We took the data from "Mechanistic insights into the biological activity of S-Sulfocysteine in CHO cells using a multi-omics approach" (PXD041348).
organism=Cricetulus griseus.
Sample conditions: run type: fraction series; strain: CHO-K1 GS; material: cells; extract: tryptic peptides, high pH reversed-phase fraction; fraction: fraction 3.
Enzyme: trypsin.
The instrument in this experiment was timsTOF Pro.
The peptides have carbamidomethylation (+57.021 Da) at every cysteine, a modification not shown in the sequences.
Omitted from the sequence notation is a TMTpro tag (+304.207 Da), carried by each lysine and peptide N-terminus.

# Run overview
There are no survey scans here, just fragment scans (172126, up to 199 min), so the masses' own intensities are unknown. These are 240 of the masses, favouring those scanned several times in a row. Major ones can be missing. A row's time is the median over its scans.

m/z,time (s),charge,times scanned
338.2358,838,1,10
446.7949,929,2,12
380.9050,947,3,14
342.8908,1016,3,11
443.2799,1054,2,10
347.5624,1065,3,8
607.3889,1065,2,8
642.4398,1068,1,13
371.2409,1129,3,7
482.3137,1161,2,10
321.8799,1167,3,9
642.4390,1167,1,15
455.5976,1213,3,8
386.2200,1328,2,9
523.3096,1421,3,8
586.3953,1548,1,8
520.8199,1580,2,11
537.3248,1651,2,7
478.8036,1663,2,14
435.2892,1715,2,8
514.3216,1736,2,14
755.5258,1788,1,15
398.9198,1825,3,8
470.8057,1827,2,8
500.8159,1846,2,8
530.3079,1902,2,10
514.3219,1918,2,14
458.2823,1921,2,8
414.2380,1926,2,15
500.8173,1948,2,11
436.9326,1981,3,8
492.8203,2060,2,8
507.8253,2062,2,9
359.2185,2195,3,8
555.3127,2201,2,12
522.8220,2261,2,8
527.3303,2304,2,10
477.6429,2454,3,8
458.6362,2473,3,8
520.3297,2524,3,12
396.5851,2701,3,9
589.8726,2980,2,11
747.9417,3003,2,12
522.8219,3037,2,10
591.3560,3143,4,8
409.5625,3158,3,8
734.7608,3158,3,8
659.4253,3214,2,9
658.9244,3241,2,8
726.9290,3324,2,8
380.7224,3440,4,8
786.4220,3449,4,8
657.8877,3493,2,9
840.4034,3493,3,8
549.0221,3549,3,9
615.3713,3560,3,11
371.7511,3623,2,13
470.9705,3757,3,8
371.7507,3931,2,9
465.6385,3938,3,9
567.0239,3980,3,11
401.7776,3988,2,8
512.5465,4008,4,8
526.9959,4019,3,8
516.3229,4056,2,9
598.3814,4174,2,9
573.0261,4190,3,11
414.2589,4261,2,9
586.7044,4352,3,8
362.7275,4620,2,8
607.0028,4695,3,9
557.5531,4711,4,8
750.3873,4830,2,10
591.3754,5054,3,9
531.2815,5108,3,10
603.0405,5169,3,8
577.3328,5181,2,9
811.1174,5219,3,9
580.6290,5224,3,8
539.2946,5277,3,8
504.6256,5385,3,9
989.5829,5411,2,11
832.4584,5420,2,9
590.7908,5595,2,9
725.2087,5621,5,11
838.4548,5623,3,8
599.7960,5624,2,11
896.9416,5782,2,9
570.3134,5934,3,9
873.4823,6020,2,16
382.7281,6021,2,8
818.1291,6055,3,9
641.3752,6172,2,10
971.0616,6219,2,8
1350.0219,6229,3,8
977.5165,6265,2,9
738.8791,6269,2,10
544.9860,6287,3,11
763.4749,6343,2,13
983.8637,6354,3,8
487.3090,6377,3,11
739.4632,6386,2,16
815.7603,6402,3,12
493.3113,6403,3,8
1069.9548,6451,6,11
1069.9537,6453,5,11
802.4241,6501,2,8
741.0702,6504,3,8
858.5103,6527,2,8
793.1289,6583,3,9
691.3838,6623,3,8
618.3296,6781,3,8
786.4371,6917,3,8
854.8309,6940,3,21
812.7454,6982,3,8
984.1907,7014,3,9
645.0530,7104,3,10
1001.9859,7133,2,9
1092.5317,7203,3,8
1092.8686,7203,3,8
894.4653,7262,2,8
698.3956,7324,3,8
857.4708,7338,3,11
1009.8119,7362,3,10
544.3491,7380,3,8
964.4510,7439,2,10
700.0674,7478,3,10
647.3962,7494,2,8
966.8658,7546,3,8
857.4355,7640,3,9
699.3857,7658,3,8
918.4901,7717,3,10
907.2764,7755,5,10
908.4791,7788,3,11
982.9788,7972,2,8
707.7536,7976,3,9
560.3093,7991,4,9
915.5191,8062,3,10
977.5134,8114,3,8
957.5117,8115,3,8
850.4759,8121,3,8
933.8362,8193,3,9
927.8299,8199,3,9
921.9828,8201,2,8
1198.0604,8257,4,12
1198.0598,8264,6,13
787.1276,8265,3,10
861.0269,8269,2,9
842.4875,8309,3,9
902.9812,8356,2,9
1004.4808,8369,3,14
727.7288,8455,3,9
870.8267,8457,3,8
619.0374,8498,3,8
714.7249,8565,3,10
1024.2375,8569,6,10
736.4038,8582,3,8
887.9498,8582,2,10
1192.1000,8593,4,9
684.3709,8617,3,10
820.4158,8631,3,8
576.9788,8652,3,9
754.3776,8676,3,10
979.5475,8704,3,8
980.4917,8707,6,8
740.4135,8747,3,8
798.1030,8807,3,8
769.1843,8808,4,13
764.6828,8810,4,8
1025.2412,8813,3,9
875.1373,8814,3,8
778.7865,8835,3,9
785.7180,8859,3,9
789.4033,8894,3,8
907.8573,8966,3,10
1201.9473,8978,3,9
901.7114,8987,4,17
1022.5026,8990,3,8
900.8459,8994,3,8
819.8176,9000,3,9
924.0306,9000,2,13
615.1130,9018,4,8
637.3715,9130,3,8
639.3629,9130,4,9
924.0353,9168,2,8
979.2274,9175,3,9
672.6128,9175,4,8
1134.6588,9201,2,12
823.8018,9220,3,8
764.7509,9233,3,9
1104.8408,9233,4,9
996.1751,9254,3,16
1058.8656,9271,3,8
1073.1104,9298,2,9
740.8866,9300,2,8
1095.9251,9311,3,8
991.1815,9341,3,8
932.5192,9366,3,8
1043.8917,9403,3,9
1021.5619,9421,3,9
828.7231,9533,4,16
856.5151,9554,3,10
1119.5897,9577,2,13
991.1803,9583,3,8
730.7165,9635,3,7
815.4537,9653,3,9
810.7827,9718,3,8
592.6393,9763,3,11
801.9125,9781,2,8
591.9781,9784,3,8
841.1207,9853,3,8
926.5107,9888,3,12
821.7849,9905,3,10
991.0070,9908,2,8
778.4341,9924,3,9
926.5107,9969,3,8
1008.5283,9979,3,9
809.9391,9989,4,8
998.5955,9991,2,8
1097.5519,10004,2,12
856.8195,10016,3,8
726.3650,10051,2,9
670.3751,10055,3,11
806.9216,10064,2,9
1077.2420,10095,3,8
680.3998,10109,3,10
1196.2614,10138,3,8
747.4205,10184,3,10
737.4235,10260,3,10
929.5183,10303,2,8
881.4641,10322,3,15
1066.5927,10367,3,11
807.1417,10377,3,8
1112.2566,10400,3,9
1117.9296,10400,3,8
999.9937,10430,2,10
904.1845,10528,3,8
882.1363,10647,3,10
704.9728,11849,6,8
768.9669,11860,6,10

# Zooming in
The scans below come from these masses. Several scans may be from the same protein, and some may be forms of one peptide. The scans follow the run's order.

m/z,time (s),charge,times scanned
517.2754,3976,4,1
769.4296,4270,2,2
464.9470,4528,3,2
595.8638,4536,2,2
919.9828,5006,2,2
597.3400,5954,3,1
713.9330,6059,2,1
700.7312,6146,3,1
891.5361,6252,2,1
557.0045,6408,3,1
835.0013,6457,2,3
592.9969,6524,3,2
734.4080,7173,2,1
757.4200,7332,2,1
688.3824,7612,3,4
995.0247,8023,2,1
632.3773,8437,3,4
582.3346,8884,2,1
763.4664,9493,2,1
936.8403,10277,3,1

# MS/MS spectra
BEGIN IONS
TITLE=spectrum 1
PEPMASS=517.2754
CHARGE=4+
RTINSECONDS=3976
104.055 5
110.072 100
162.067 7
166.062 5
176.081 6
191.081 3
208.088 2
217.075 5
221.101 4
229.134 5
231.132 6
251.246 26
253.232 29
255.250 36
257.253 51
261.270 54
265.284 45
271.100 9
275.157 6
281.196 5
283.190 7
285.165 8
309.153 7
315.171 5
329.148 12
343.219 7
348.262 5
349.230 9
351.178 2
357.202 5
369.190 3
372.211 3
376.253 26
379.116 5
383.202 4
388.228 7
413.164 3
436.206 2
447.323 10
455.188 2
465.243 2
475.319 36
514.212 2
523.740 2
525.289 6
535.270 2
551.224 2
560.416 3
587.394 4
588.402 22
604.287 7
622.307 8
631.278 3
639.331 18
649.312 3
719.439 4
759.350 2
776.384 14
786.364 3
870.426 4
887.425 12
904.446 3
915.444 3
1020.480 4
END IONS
Peak annotations:
388.228,y3 +NVR
525.289,y4 +H
639.331,y5 +N
776.384,y6 +H
904.446,y7 +Q
376.253,b1 +A
475.319,b2 +V
588.402,b3 +I
719.439,b4 +M
622.307,y5-NH3
759.350,y6-NH3
887.425,y7-NH3
348.262,a1
447.323,a2
560.416,a3
351.178,int HNV
104.055,immonium M
110.072,immonium H
Top candidate: AVIMLNTDQHNHNVR
Conf.: confident, 99%
Lower-ranked matches: -
Source protein: Golgi-specific brefeldin A-resistance guanine nucleotide exchange factor 1 (GBF1, Q9R1D7)

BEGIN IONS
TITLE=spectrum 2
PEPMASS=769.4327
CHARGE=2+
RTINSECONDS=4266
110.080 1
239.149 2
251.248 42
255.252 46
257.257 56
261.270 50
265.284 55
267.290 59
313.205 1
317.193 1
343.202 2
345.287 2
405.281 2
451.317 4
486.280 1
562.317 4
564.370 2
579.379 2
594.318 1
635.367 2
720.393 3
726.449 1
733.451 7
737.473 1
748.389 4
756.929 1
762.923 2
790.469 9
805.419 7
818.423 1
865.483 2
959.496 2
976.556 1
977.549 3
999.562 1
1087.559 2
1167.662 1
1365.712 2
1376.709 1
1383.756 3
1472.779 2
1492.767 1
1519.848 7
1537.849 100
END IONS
Peak annotations:
451.317,y1 +K
579.379,y2 +Q
733.451,y4 +PG
790.469,y5 +G
976.556,y6 +W
562.317,b2 +QE
748.389,b3 +W
805.419,b4 +G
959.496,b6 +PG
1087.559,b7 +Q
405.281,a1
720.393,a3
Top candidate: QEWGPGQK
Conf.: probable, 90%
Lower-ranked matches: -
Source protein: RNA polymerase-associated protein CTR9 homolog (Ctr9, G3HYL1)

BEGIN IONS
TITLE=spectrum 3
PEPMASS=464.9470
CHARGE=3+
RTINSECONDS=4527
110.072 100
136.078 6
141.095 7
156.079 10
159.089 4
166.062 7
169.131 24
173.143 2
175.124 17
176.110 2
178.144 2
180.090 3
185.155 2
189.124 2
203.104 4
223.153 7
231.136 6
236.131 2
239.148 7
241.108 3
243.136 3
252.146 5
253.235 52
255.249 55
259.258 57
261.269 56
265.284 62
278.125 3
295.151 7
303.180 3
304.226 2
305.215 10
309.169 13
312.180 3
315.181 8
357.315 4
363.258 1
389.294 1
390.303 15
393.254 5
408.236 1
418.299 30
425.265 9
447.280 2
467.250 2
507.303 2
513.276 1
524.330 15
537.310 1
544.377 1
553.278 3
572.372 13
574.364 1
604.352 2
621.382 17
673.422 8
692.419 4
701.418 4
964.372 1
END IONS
Peak annotations:
312.180,y2 +HR
425.265,y3 +I
524.330,y4 +V
621.382,y5 +P
692.419,y6 +A
418.299,b1 +L
572.372,b3 +PG
701.418,b4 +E
295.151,y2-NH3
408.236,y3-NH3
507.303,y4-NH3
604.352,y5-NH3
390.303,a1
544.377,a3
673.422,a4
110.072,immonium H
305.215,intact tag
Top candidate: LPGEAPVIHR
Conf.: confident, 99%
Lower-ranked matches: -
Source protein: Golgi-specific brefeldin A-resistance guanine nucleotide exchange factor 1 (GBF1, Q9R1D7)

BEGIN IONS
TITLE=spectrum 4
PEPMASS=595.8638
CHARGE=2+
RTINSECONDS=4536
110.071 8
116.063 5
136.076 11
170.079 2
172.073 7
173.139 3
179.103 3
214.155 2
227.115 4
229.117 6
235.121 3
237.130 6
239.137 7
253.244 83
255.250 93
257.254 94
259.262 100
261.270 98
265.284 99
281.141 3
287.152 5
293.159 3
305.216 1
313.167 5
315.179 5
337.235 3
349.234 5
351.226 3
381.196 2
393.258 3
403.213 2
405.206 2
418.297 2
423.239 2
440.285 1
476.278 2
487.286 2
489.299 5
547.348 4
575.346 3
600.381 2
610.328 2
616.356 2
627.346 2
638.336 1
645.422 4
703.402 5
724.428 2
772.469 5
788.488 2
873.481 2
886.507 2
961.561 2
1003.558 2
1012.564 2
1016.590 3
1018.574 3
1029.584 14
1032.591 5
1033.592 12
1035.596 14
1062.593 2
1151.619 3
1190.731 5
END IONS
Peak annotations:
772.469,y7
476.278,b2 +NG
575.346,b3 +V
703.402,b4 +Q
1016.590,b7 +LLS
547.348,a3
305.216,intact tag
Top candidate: NGVQLLSR
Conf.: probable, 90%
Lower-ranked matches: -
Source protein: RNA polymerase-associated protein CTR9 homolog (Ctr9, G3HYL1)

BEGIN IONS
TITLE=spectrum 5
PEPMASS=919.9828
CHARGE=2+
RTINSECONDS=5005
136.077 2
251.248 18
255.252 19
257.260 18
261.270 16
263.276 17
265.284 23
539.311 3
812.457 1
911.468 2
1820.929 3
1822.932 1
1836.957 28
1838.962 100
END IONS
Peak annotations:
812.457,y4
539.311,b2 +AY
911.468,parent-NH3(2+)
1838.962,parent
136.077,immonium Y
Top candidate: AYPNNYETMK
Conf.: possible, 60%
Lower-ranked matches: other, possible, 40%
Source protein: RNA polymerase-associated protein CTR9 homolog (Ctr9, G3HYL1), if the peptide is right

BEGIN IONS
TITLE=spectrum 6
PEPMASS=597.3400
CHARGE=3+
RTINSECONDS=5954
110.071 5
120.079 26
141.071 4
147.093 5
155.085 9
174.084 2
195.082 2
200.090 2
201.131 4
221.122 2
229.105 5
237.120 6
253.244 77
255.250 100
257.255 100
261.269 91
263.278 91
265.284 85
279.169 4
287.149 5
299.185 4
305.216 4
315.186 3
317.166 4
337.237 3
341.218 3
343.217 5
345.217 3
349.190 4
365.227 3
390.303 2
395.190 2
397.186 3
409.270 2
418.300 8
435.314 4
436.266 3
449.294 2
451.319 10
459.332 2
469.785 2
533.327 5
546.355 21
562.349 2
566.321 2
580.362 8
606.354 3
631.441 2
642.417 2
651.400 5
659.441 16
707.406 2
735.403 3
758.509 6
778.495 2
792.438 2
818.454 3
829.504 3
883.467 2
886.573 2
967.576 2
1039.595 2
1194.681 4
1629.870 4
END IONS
Peak annotations:
451.319,y1 +K
606.354,b3 +MIG
735.403,b4 +E
792.438,y4-NH3
707.406,a4
120.079,immonium F
305.216,intact tag
Top candidate: MIGEFVSDRK
Conf.: possible, 45%
Lower-ranked matches: other, possible, 55%
Source protein: Golgi-specific brefeldin A-resistance guanine nucleotide exchange factor 1 (GBF1, Q9R1D7), if the peptide is right

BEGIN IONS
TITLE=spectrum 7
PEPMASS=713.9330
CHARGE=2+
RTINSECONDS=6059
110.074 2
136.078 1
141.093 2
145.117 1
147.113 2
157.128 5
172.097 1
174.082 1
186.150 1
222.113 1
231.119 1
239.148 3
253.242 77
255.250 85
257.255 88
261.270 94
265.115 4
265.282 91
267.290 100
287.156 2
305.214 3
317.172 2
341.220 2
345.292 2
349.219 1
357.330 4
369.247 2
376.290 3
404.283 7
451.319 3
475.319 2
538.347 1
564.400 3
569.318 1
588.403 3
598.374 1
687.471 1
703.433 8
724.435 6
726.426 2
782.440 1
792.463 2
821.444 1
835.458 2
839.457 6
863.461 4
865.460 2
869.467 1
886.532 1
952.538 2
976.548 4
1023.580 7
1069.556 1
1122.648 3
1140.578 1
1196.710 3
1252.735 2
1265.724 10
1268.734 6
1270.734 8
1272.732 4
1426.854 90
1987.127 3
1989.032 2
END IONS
Peak annotations:
451.319,y1 +K
564.400,y2 +I
724.435,y3 +C
839.457,y4 +D
952.538,y5 +L
1023.580,y6 +A
404.283,b1 +V
475.319,b2 +A
588.403,b3 +L
703.433,b4 +D
863.461,b5 +C
976.548,b6 +I
821.444,y4-H2O
376.290,a1
1426.854,parent
305.214,intact tag
Top candidate: VALDCIK
Conf.: probable, 90%
Lower-ranked matches: -
Source protein: Golgi-specific brefeldin A-resistance guanine nucleotide exchange factor 1 (GBF1, Q9R1D7)

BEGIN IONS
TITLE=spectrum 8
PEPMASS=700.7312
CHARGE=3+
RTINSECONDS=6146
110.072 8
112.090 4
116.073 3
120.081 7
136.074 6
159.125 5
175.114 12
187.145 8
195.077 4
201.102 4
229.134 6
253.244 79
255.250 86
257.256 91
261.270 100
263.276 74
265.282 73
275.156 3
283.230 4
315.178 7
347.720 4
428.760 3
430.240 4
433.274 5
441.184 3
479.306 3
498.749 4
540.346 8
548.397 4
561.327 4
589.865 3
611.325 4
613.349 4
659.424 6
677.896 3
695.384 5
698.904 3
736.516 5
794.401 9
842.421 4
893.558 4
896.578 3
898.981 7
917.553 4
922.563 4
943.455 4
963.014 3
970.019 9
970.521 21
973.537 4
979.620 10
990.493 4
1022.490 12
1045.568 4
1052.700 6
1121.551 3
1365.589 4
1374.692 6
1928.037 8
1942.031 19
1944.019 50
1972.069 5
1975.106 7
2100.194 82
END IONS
Peak annotations:
794.401,y6
1022.490,y8 +PM
1121.551,y9 +V
979.620,b3 +KQN
120.081,immonium F
Top candidate: KQNVPMTLEEFR
Conf.: probable, 90%
Lower-ranked matches: -
Source protein: Golgi-specific brefeldin A-resistance guanine nucleotide exchange factor 1 (GBF1, Q9R1D7)

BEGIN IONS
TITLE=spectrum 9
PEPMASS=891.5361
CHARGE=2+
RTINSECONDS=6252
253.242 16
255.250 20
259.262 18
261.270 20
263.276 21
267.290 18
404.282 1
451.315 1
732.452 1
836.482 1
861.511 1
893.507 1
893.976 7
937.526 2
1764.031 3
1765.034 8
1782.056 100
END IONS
Peak annotations:
451.315,y1 +K
836.482,y4 +QQE
937.526,y5 +T
404.282,b1 +V
732.452,b4 +LNT
1782.056,parent
Top candidate: VLNTLTQQEK
Conf.: probable, 90%
Lower-ranked matches: -
Source protein: Golgi-specific brefeldin A-resistance guanine nucleotide exchange factor 1 (GBF1, Q9R1D7)

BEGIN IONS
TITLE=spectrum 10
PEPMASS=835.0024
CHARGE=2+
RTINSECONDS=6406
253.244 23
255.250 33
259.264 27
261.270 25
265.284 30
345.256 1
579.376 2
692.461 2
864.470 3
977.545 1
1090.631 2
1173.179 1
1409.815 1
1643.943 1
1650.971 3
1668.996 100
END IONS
Peak annotations:
579.376,y2 +QK
692.461,y3 +I
864.470,b5
977.545,b6 +I
1090.631,b7 +I
1668.996,parent
Top candidate: SIEETIIQK
Conf.: probable, 85%
Lower-ranked matches: SETELLLAGK, unlikely, 5%
Another sequence also explains some of the peaks.
Source protein: Golgi-specific brefeldin A-resistance guanine nucleotide exchange factor 1 (GBF1, Q9R1D7)

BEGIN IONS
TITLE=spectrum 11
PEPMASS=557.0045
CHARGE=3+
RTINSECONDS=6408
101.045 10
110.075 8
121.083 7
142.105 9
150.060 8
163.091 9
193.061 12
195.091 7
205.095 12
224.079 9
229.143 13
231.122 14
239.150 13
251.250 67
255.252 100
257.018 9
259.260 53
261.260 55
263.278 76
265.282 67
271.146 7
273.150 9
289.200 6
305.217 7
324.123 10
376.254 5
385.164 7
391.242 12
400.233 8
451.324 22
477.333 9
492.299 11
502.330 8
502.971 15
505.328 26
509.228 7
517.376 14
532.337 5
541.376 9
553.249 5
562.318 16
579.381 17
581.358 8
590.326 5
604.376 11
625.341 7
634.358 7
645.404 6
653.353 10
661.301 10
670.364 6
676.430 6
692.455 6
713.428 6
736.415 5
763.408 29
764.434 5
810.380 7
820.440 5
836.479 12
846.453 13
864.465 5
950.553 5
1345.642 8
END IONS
The same neutral mass as scan 10, in a different charge state and at about the same time. Shared peaks include scan 10's b5, y2 and y3.
Peak annotations:
451.324,y1 +K
579.381,y2 +Q
692.455,y3 +I
505.328,b2 +SI
763.408,b4 +EE
864.465,b5 +T
846.453,b5-H2O
477.333,a2
Top candidate: SIEETIIQK
Conf.: probable, 90%
Lower-ranked matches: -
Source protein: Golgi-specific brefeldin A-resistance guanine nucleotide exchange factor 1 (GBF1, Q9R1D7)

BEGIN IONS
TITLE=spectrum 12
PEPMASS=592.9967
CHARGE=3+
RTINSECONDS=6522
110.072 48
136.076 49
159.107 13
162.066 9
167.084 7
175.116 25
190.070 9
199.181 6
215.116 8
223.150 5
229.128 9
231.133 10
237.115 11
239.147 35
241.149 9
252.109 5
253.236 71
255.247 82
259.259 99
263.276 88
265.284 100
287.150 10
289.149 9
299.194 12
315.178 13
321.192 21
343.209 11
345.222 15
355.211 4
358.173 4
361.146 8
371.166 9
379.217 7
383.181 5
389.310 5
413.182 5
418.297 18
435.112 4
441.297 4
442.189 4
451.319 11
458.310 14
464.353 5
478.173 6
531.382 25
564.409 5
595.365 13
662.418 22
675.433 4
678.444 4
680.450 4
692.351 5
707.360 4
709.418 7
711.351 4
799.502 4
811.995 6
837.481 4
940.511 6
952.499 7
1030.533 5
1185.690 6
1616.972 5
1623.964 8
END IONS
Peak annotations:
175.116,y1 +R
345.222,y3 +LG
458.310,y4 +L
595.365,y5 +H
709.418,y6 +N
355.211,y6(2+)
837.481,y7 +Q
952.499,y8 +D
418.297,b1 +I
531.382,b2 +I
662.418,b3 +M
940.511,b5 +YD
215.116,y2-NH3
110.072,immonium H
136.076,immonium Y
Top candidate: IIMYDQNHLLGR
Conf.: confident, 99%
Lower-ranked matches: -
Source protein: RNA polymerase-associated protein CTR9 homolog (Ctr9, G3HYL1)

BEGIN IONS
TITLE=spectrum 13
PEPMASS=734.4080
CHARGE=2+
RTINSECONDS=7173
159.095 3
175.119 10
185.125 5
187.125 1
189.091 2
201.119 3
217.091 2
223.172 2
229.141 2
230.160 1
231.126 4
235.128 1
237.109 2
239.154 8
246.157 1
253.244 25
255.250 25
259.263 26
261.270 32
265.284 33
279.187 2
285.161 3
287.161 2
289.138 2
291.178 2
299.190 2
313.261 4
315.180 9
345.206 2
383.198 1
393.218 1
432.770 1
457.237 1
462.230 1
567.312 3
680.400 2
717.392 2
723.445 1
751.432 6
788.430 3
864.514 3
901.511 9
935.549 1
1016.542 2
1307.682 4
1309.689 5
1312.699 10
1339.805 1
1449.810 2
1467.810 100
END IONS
Peak annotations:
175.119,y1 +R
246.157,y2 +A
462.230,y4 +SE
717.392,y7 +LAA
788.430,y8 +A
901.511,y9 +L
1016.542,y10 +D
567.312,b2 +FD
680.400,b3 +L
751.432,b4 +A
864.514,b5 +L
935.549,b6 +A
1467.810,parent
Top candidate: FDLALAASEAR
Conf.: probable, 90%
Lower-ranked matches: -
Source protein: RNA polymerase-associated protein CTR9 homolog (Ctr9, G3HYL1)

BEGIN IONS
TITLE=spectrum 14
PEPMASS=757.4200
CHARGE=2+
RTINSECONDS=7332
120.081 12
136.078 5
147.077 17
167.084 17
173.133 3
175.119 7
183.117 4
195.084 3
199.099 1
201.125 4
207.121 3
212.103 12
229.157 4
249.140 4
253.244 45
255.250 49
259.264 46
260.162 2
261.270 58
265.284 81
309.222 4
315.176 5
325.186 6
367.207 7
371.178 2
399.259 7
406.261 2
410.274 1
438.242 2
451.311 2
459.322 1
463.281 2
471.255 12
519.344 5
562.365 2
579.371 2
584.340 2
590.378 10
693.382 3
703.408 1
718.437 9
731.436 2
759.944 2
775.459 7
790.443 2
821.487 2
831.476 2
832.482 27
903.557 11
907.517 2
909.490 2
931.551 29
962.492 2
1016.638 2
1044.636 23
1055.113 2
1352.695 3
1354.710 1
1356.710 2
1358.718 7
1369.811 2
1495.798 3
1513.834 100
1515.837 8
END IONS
Peak annotations:
175.119,y1 +R
821.487,y7
962.492,b6-H2O
1513.834,parent
120.081,immonium F
Top candidate: CVESLSFIVR
Conf.: possible, 60%
Lower-ranked matches: other, possible, 40%
Source protein: Golgi-specific brefeldin A-resistance guanine nucleotide exchange factor 1 (GBF1, Q9R1D7), if the peptide is right

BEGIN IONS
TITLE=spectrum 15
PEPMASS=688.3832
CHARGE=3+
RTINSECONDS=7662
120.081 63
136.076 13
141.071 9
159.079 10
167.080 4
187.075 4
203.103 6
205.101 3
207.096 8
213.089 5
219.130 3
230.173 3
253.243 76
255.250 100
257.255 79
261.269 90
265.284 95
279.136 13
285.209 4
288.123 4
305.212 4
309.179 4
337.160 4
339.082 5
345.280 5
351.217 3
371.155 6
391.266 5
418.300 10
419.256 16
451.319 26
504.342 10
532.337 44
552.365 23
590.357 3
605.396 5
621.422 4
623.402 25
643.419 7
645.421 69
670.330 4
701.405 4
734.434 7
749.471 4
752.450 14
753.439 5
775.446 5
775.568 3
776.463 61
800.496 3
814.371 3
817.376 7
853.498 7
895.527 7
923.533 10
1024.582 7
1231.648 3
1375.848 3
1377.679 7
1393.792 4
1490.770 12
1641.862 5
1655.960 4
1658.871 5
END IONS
Peak annotations:
451.319,y1 +K
552.365,y2 +T
623.402,y3 +A
752.450,y4 +E
853.498,y5 +T
419.256,b1 +N
532.337,b2 +I
645.421,b3 +L
776.463,b4 +M
923.533,b5 +F
1024.582,b6 +T
605.396,y3-H2O
734.434,y4-H2O
391.266,a1
504.342,a2
120.081,immonium F
305.212,intact tag
Top candidate: NILMFTGETEATK
Conf.: confident, 99%
Lower-ranked matches: -
Source protein: RNA polymerase-associated protein CTR9 homolog (Ctr9, G3HYL1)

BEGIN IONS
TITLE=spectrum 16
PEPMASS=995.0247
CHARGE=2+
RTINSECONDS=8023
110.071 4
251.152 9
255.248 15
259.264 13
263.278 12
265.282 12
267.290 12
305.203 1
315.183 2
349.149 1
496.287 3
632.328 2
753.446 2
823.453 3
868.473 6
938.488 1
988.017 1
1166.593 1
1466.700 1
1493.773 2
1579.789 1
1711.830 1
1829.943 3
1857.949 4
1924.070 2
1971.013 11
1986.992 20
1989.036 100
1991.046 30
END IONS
Peak annotations:
496.287,y4
823.453,y7 +PMV
753.446,b4
868.473,b5 +D
1166.593,b8 +PSN
1493.773,b11 +PMV
1857.949,b14 +LNH
251.152,y2-H2O
1829.943,a14
1989.036,parent
110.071,immonium H
Top candidate: AYTIDPSNPMVLNHL
Conf.: probable, 90%
Lower-ranked matches: -
Source protein: RNA polymerase-associated protein CTR9 homolog (Ctr9, G3HYL1)

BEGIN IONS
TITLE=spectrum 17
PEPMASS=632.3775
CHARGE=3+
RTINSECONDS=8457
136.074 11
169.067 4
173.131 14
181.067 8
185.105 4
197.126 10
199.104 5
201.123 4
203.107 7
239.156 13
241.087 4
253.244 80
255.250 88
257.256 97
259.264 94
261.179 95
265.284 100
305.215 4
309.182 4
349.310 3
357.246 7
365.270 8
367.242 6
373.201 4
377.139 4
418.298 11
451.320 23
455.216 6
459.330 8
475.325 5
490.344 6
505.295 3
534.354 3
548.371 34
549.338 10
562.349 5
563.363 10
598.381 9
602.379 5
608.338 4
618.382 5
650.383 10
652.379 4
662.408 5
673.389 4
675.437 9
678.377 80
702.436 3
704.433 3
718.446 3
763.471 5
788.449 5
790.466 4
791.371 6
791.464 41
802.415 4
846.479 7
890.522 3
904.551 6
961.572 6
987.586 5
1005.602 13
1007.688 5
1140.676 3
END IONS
Peak annotations:
451.320,y1 +K
548.371,y2 +P
662.408,y3 +N
890.522,y5 +VE
418.298,b1 +L
549.338,b2 +M
678.377,b3 +E
791.464,b4 +I
904.551,b5 +I
1005.602,b6 +T
987.586,b6-H2O
650.383,a3
763.471,a4
305.215,intact tag
Top candidate: LMEIITVENPK
Conf.: confident, 99%
Lower-ranked matches: -
Source protein: Golgi-specific brefeldin A-resistance guanine nucleotide exchange factor 1 (GBF1, Q9R1D7)

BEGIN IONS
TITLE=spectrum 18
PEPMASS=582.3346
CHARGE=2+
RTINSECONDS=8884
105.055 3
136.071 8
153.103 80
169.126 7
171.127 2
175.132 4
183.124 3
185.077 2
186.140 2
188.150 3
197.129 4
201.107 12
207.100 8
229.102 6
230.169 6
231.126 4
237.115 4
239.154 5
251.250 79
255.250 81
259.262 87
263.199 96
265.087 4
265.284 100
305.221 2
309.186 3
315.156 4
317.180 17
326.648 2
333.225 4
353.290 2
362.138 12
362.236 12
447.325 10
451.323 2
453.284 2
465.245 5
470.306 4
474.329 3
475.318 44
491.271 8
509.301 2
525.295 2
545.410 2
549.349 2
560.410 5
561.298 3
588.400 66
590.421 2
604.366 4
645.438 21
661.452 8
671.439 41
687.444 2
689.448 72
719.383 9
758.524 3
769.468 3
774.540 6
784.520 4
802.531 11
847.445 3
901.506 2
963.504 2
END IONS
Peak annotations:
265.087,y2 +MD
362.138,y3 +P
362.236,b1 +G
475.318,b2 +L
588.400,b3 +L
689.448,b4 +T
802.531,b5 +I
671.439,b4-H2O
784.520,b5-H2O
447.325,a2
560.410,a3
661.452,a4
774.540,a5
Top candidate: GLLTIPMD
Conf.: confident, 99%
Lower-ranked matches: -
Source protein: Golgi-specific brefeldin A-resistance guanine nucleotide exchange factor 1 (GBF1, Q9R1D7)

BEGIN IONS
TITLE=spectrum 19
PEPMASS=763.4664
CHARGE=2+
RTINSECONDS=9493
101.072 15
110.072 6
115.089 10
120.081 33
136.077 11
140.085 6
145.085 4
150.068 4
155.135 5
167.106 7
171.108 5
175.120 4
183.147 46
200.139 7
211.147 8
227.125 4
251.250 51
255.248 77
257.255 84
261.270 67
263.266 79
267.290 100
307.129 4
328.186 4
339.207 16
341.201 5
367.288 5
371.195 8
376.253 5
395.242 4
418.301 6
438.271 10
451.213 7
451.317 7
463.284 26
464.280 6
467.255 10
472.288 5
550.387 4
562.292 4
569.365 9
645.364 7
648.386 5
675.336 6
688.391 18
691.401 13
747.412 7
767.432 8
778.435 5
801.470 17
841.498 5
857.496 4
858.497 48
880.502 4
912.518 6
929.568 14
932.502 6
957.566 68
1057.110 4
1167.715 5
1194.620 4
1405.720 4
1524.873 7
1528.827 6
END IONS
Peak annotations: none made
Top candidate: no peptide assigned

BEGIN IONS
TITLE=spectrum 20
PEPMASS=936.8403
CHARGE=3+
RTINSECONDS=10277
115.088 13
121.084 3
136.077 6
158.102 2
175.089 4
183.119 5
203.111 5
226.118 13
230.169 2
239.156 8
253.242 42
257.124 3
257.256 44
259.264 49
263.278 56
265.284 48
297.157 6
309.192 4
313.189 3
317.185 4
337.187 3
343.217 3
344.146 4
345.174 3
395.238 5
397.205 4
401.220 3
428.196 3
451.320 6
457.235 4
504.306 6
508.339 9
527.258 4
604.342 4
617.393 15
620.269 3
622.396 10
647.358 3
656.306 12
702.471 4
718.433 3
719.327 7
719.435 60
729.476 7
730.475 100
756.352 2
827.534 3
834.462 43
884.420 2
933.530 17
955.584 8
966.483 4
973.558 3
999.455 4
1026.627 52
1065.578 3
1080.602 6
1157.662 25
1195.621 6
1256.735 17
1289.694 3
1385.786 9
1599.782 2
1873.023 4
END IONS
Peak annotations:
451.320,y1 +K
508.339,y2 +G
719.435,y4 +PN
834.462,y5 +D
933.530,y6 +V
1080.602,y7 +F
1195.621,y8 +D
504.306,b2 +AQ
617.393,b3 +L
730.475,b4 +L
827.534,b5 +P
955.584,b6 +Q
1026.627,b7 +A
1157.662,b8 +M
1256.735,b9 +V
1385.786,b10 +E
226.118,int PQ
297.157,int PQA
344.146,int VED
428.196,int PQAM
656.306,int PQAMVE
Top candidate: AQLLPQAMVEVEDFVDPNGK
Conf.: confident, 99%
Lower-ranked matches: -
Source protein: Golgi-specific brefeldin A-resistance guanine nucleotide exchange factor 1 (GBF1, Q9R1D7)

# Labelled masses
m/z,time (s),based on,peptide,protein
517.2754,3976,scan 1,AVIMLNTDQHNHNVR,GBF1
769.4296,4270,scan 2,QEWGPGQK,Ctr9
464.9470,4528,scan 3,LPGEAPVIHR,GBF1
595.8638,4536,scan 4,NGVQLLSR,Ctr9
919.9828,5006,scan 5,AYPNNYETMK (uncertain),"Ctr9, if the peptide is right"
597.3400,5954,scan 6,MIGEFVSDRK (only a guess),"GBF1, if the peptide is right"
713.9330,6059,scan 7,VALDCIK,GBF1
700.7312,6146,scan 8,KQNVPMTLEEFR,GBF1
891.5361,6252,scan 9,VLNTLTQQEK,GBF1
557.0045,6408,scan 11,SIEETIIQK,GBF1
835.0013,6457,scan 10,SIEETIIQK,GBF1
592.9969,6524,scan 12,IIMYDQNHLLGR,Ctr9
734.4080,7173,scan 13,FDLALAASEAR,Ctr9
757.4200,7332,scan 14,CVESLSFIVR (uncertain),"GBF1, if the peptide is right"
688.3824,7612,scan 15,NILMFTGETEATK,Ctr9
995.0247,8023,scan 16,AYTIDPSNPMVLNHL,Ctr9
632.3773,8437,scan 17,LMEIITVENPK,GBF1
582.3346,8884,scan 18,GLLTIPMD,GBF1
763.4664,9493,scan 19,unknown,-
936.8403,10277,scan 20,AQLLPQAMVEVEDFVDPNGK,GBF1

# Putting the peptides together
- Scans 1, 3, 7, 8, 9, 10, 11, 17, 18 and 20: 9 peptides of Golgi-specific brefeldin A-resistance guanine nucleotide exchange factor 1 (GBF1, Q9R1D7). These scans cover residues 500-510, 594-603, 723-730, 789-798, 827-853, 943-951, 1038-1057 and 1104-1110 of its 1856 residues. Scans 6 and 14 may belong here too.
- Scans 2, 4, 12, 13, 15 and 16: 6 peptides of RNA polymerase-associated protein CTR9 homolog (Ctr9, G3HYL1). These scans cover residues 123-134, 253-275, 579-586, 805-815 and 887-899 of its 1171 residues. Scan 5 may belong here too.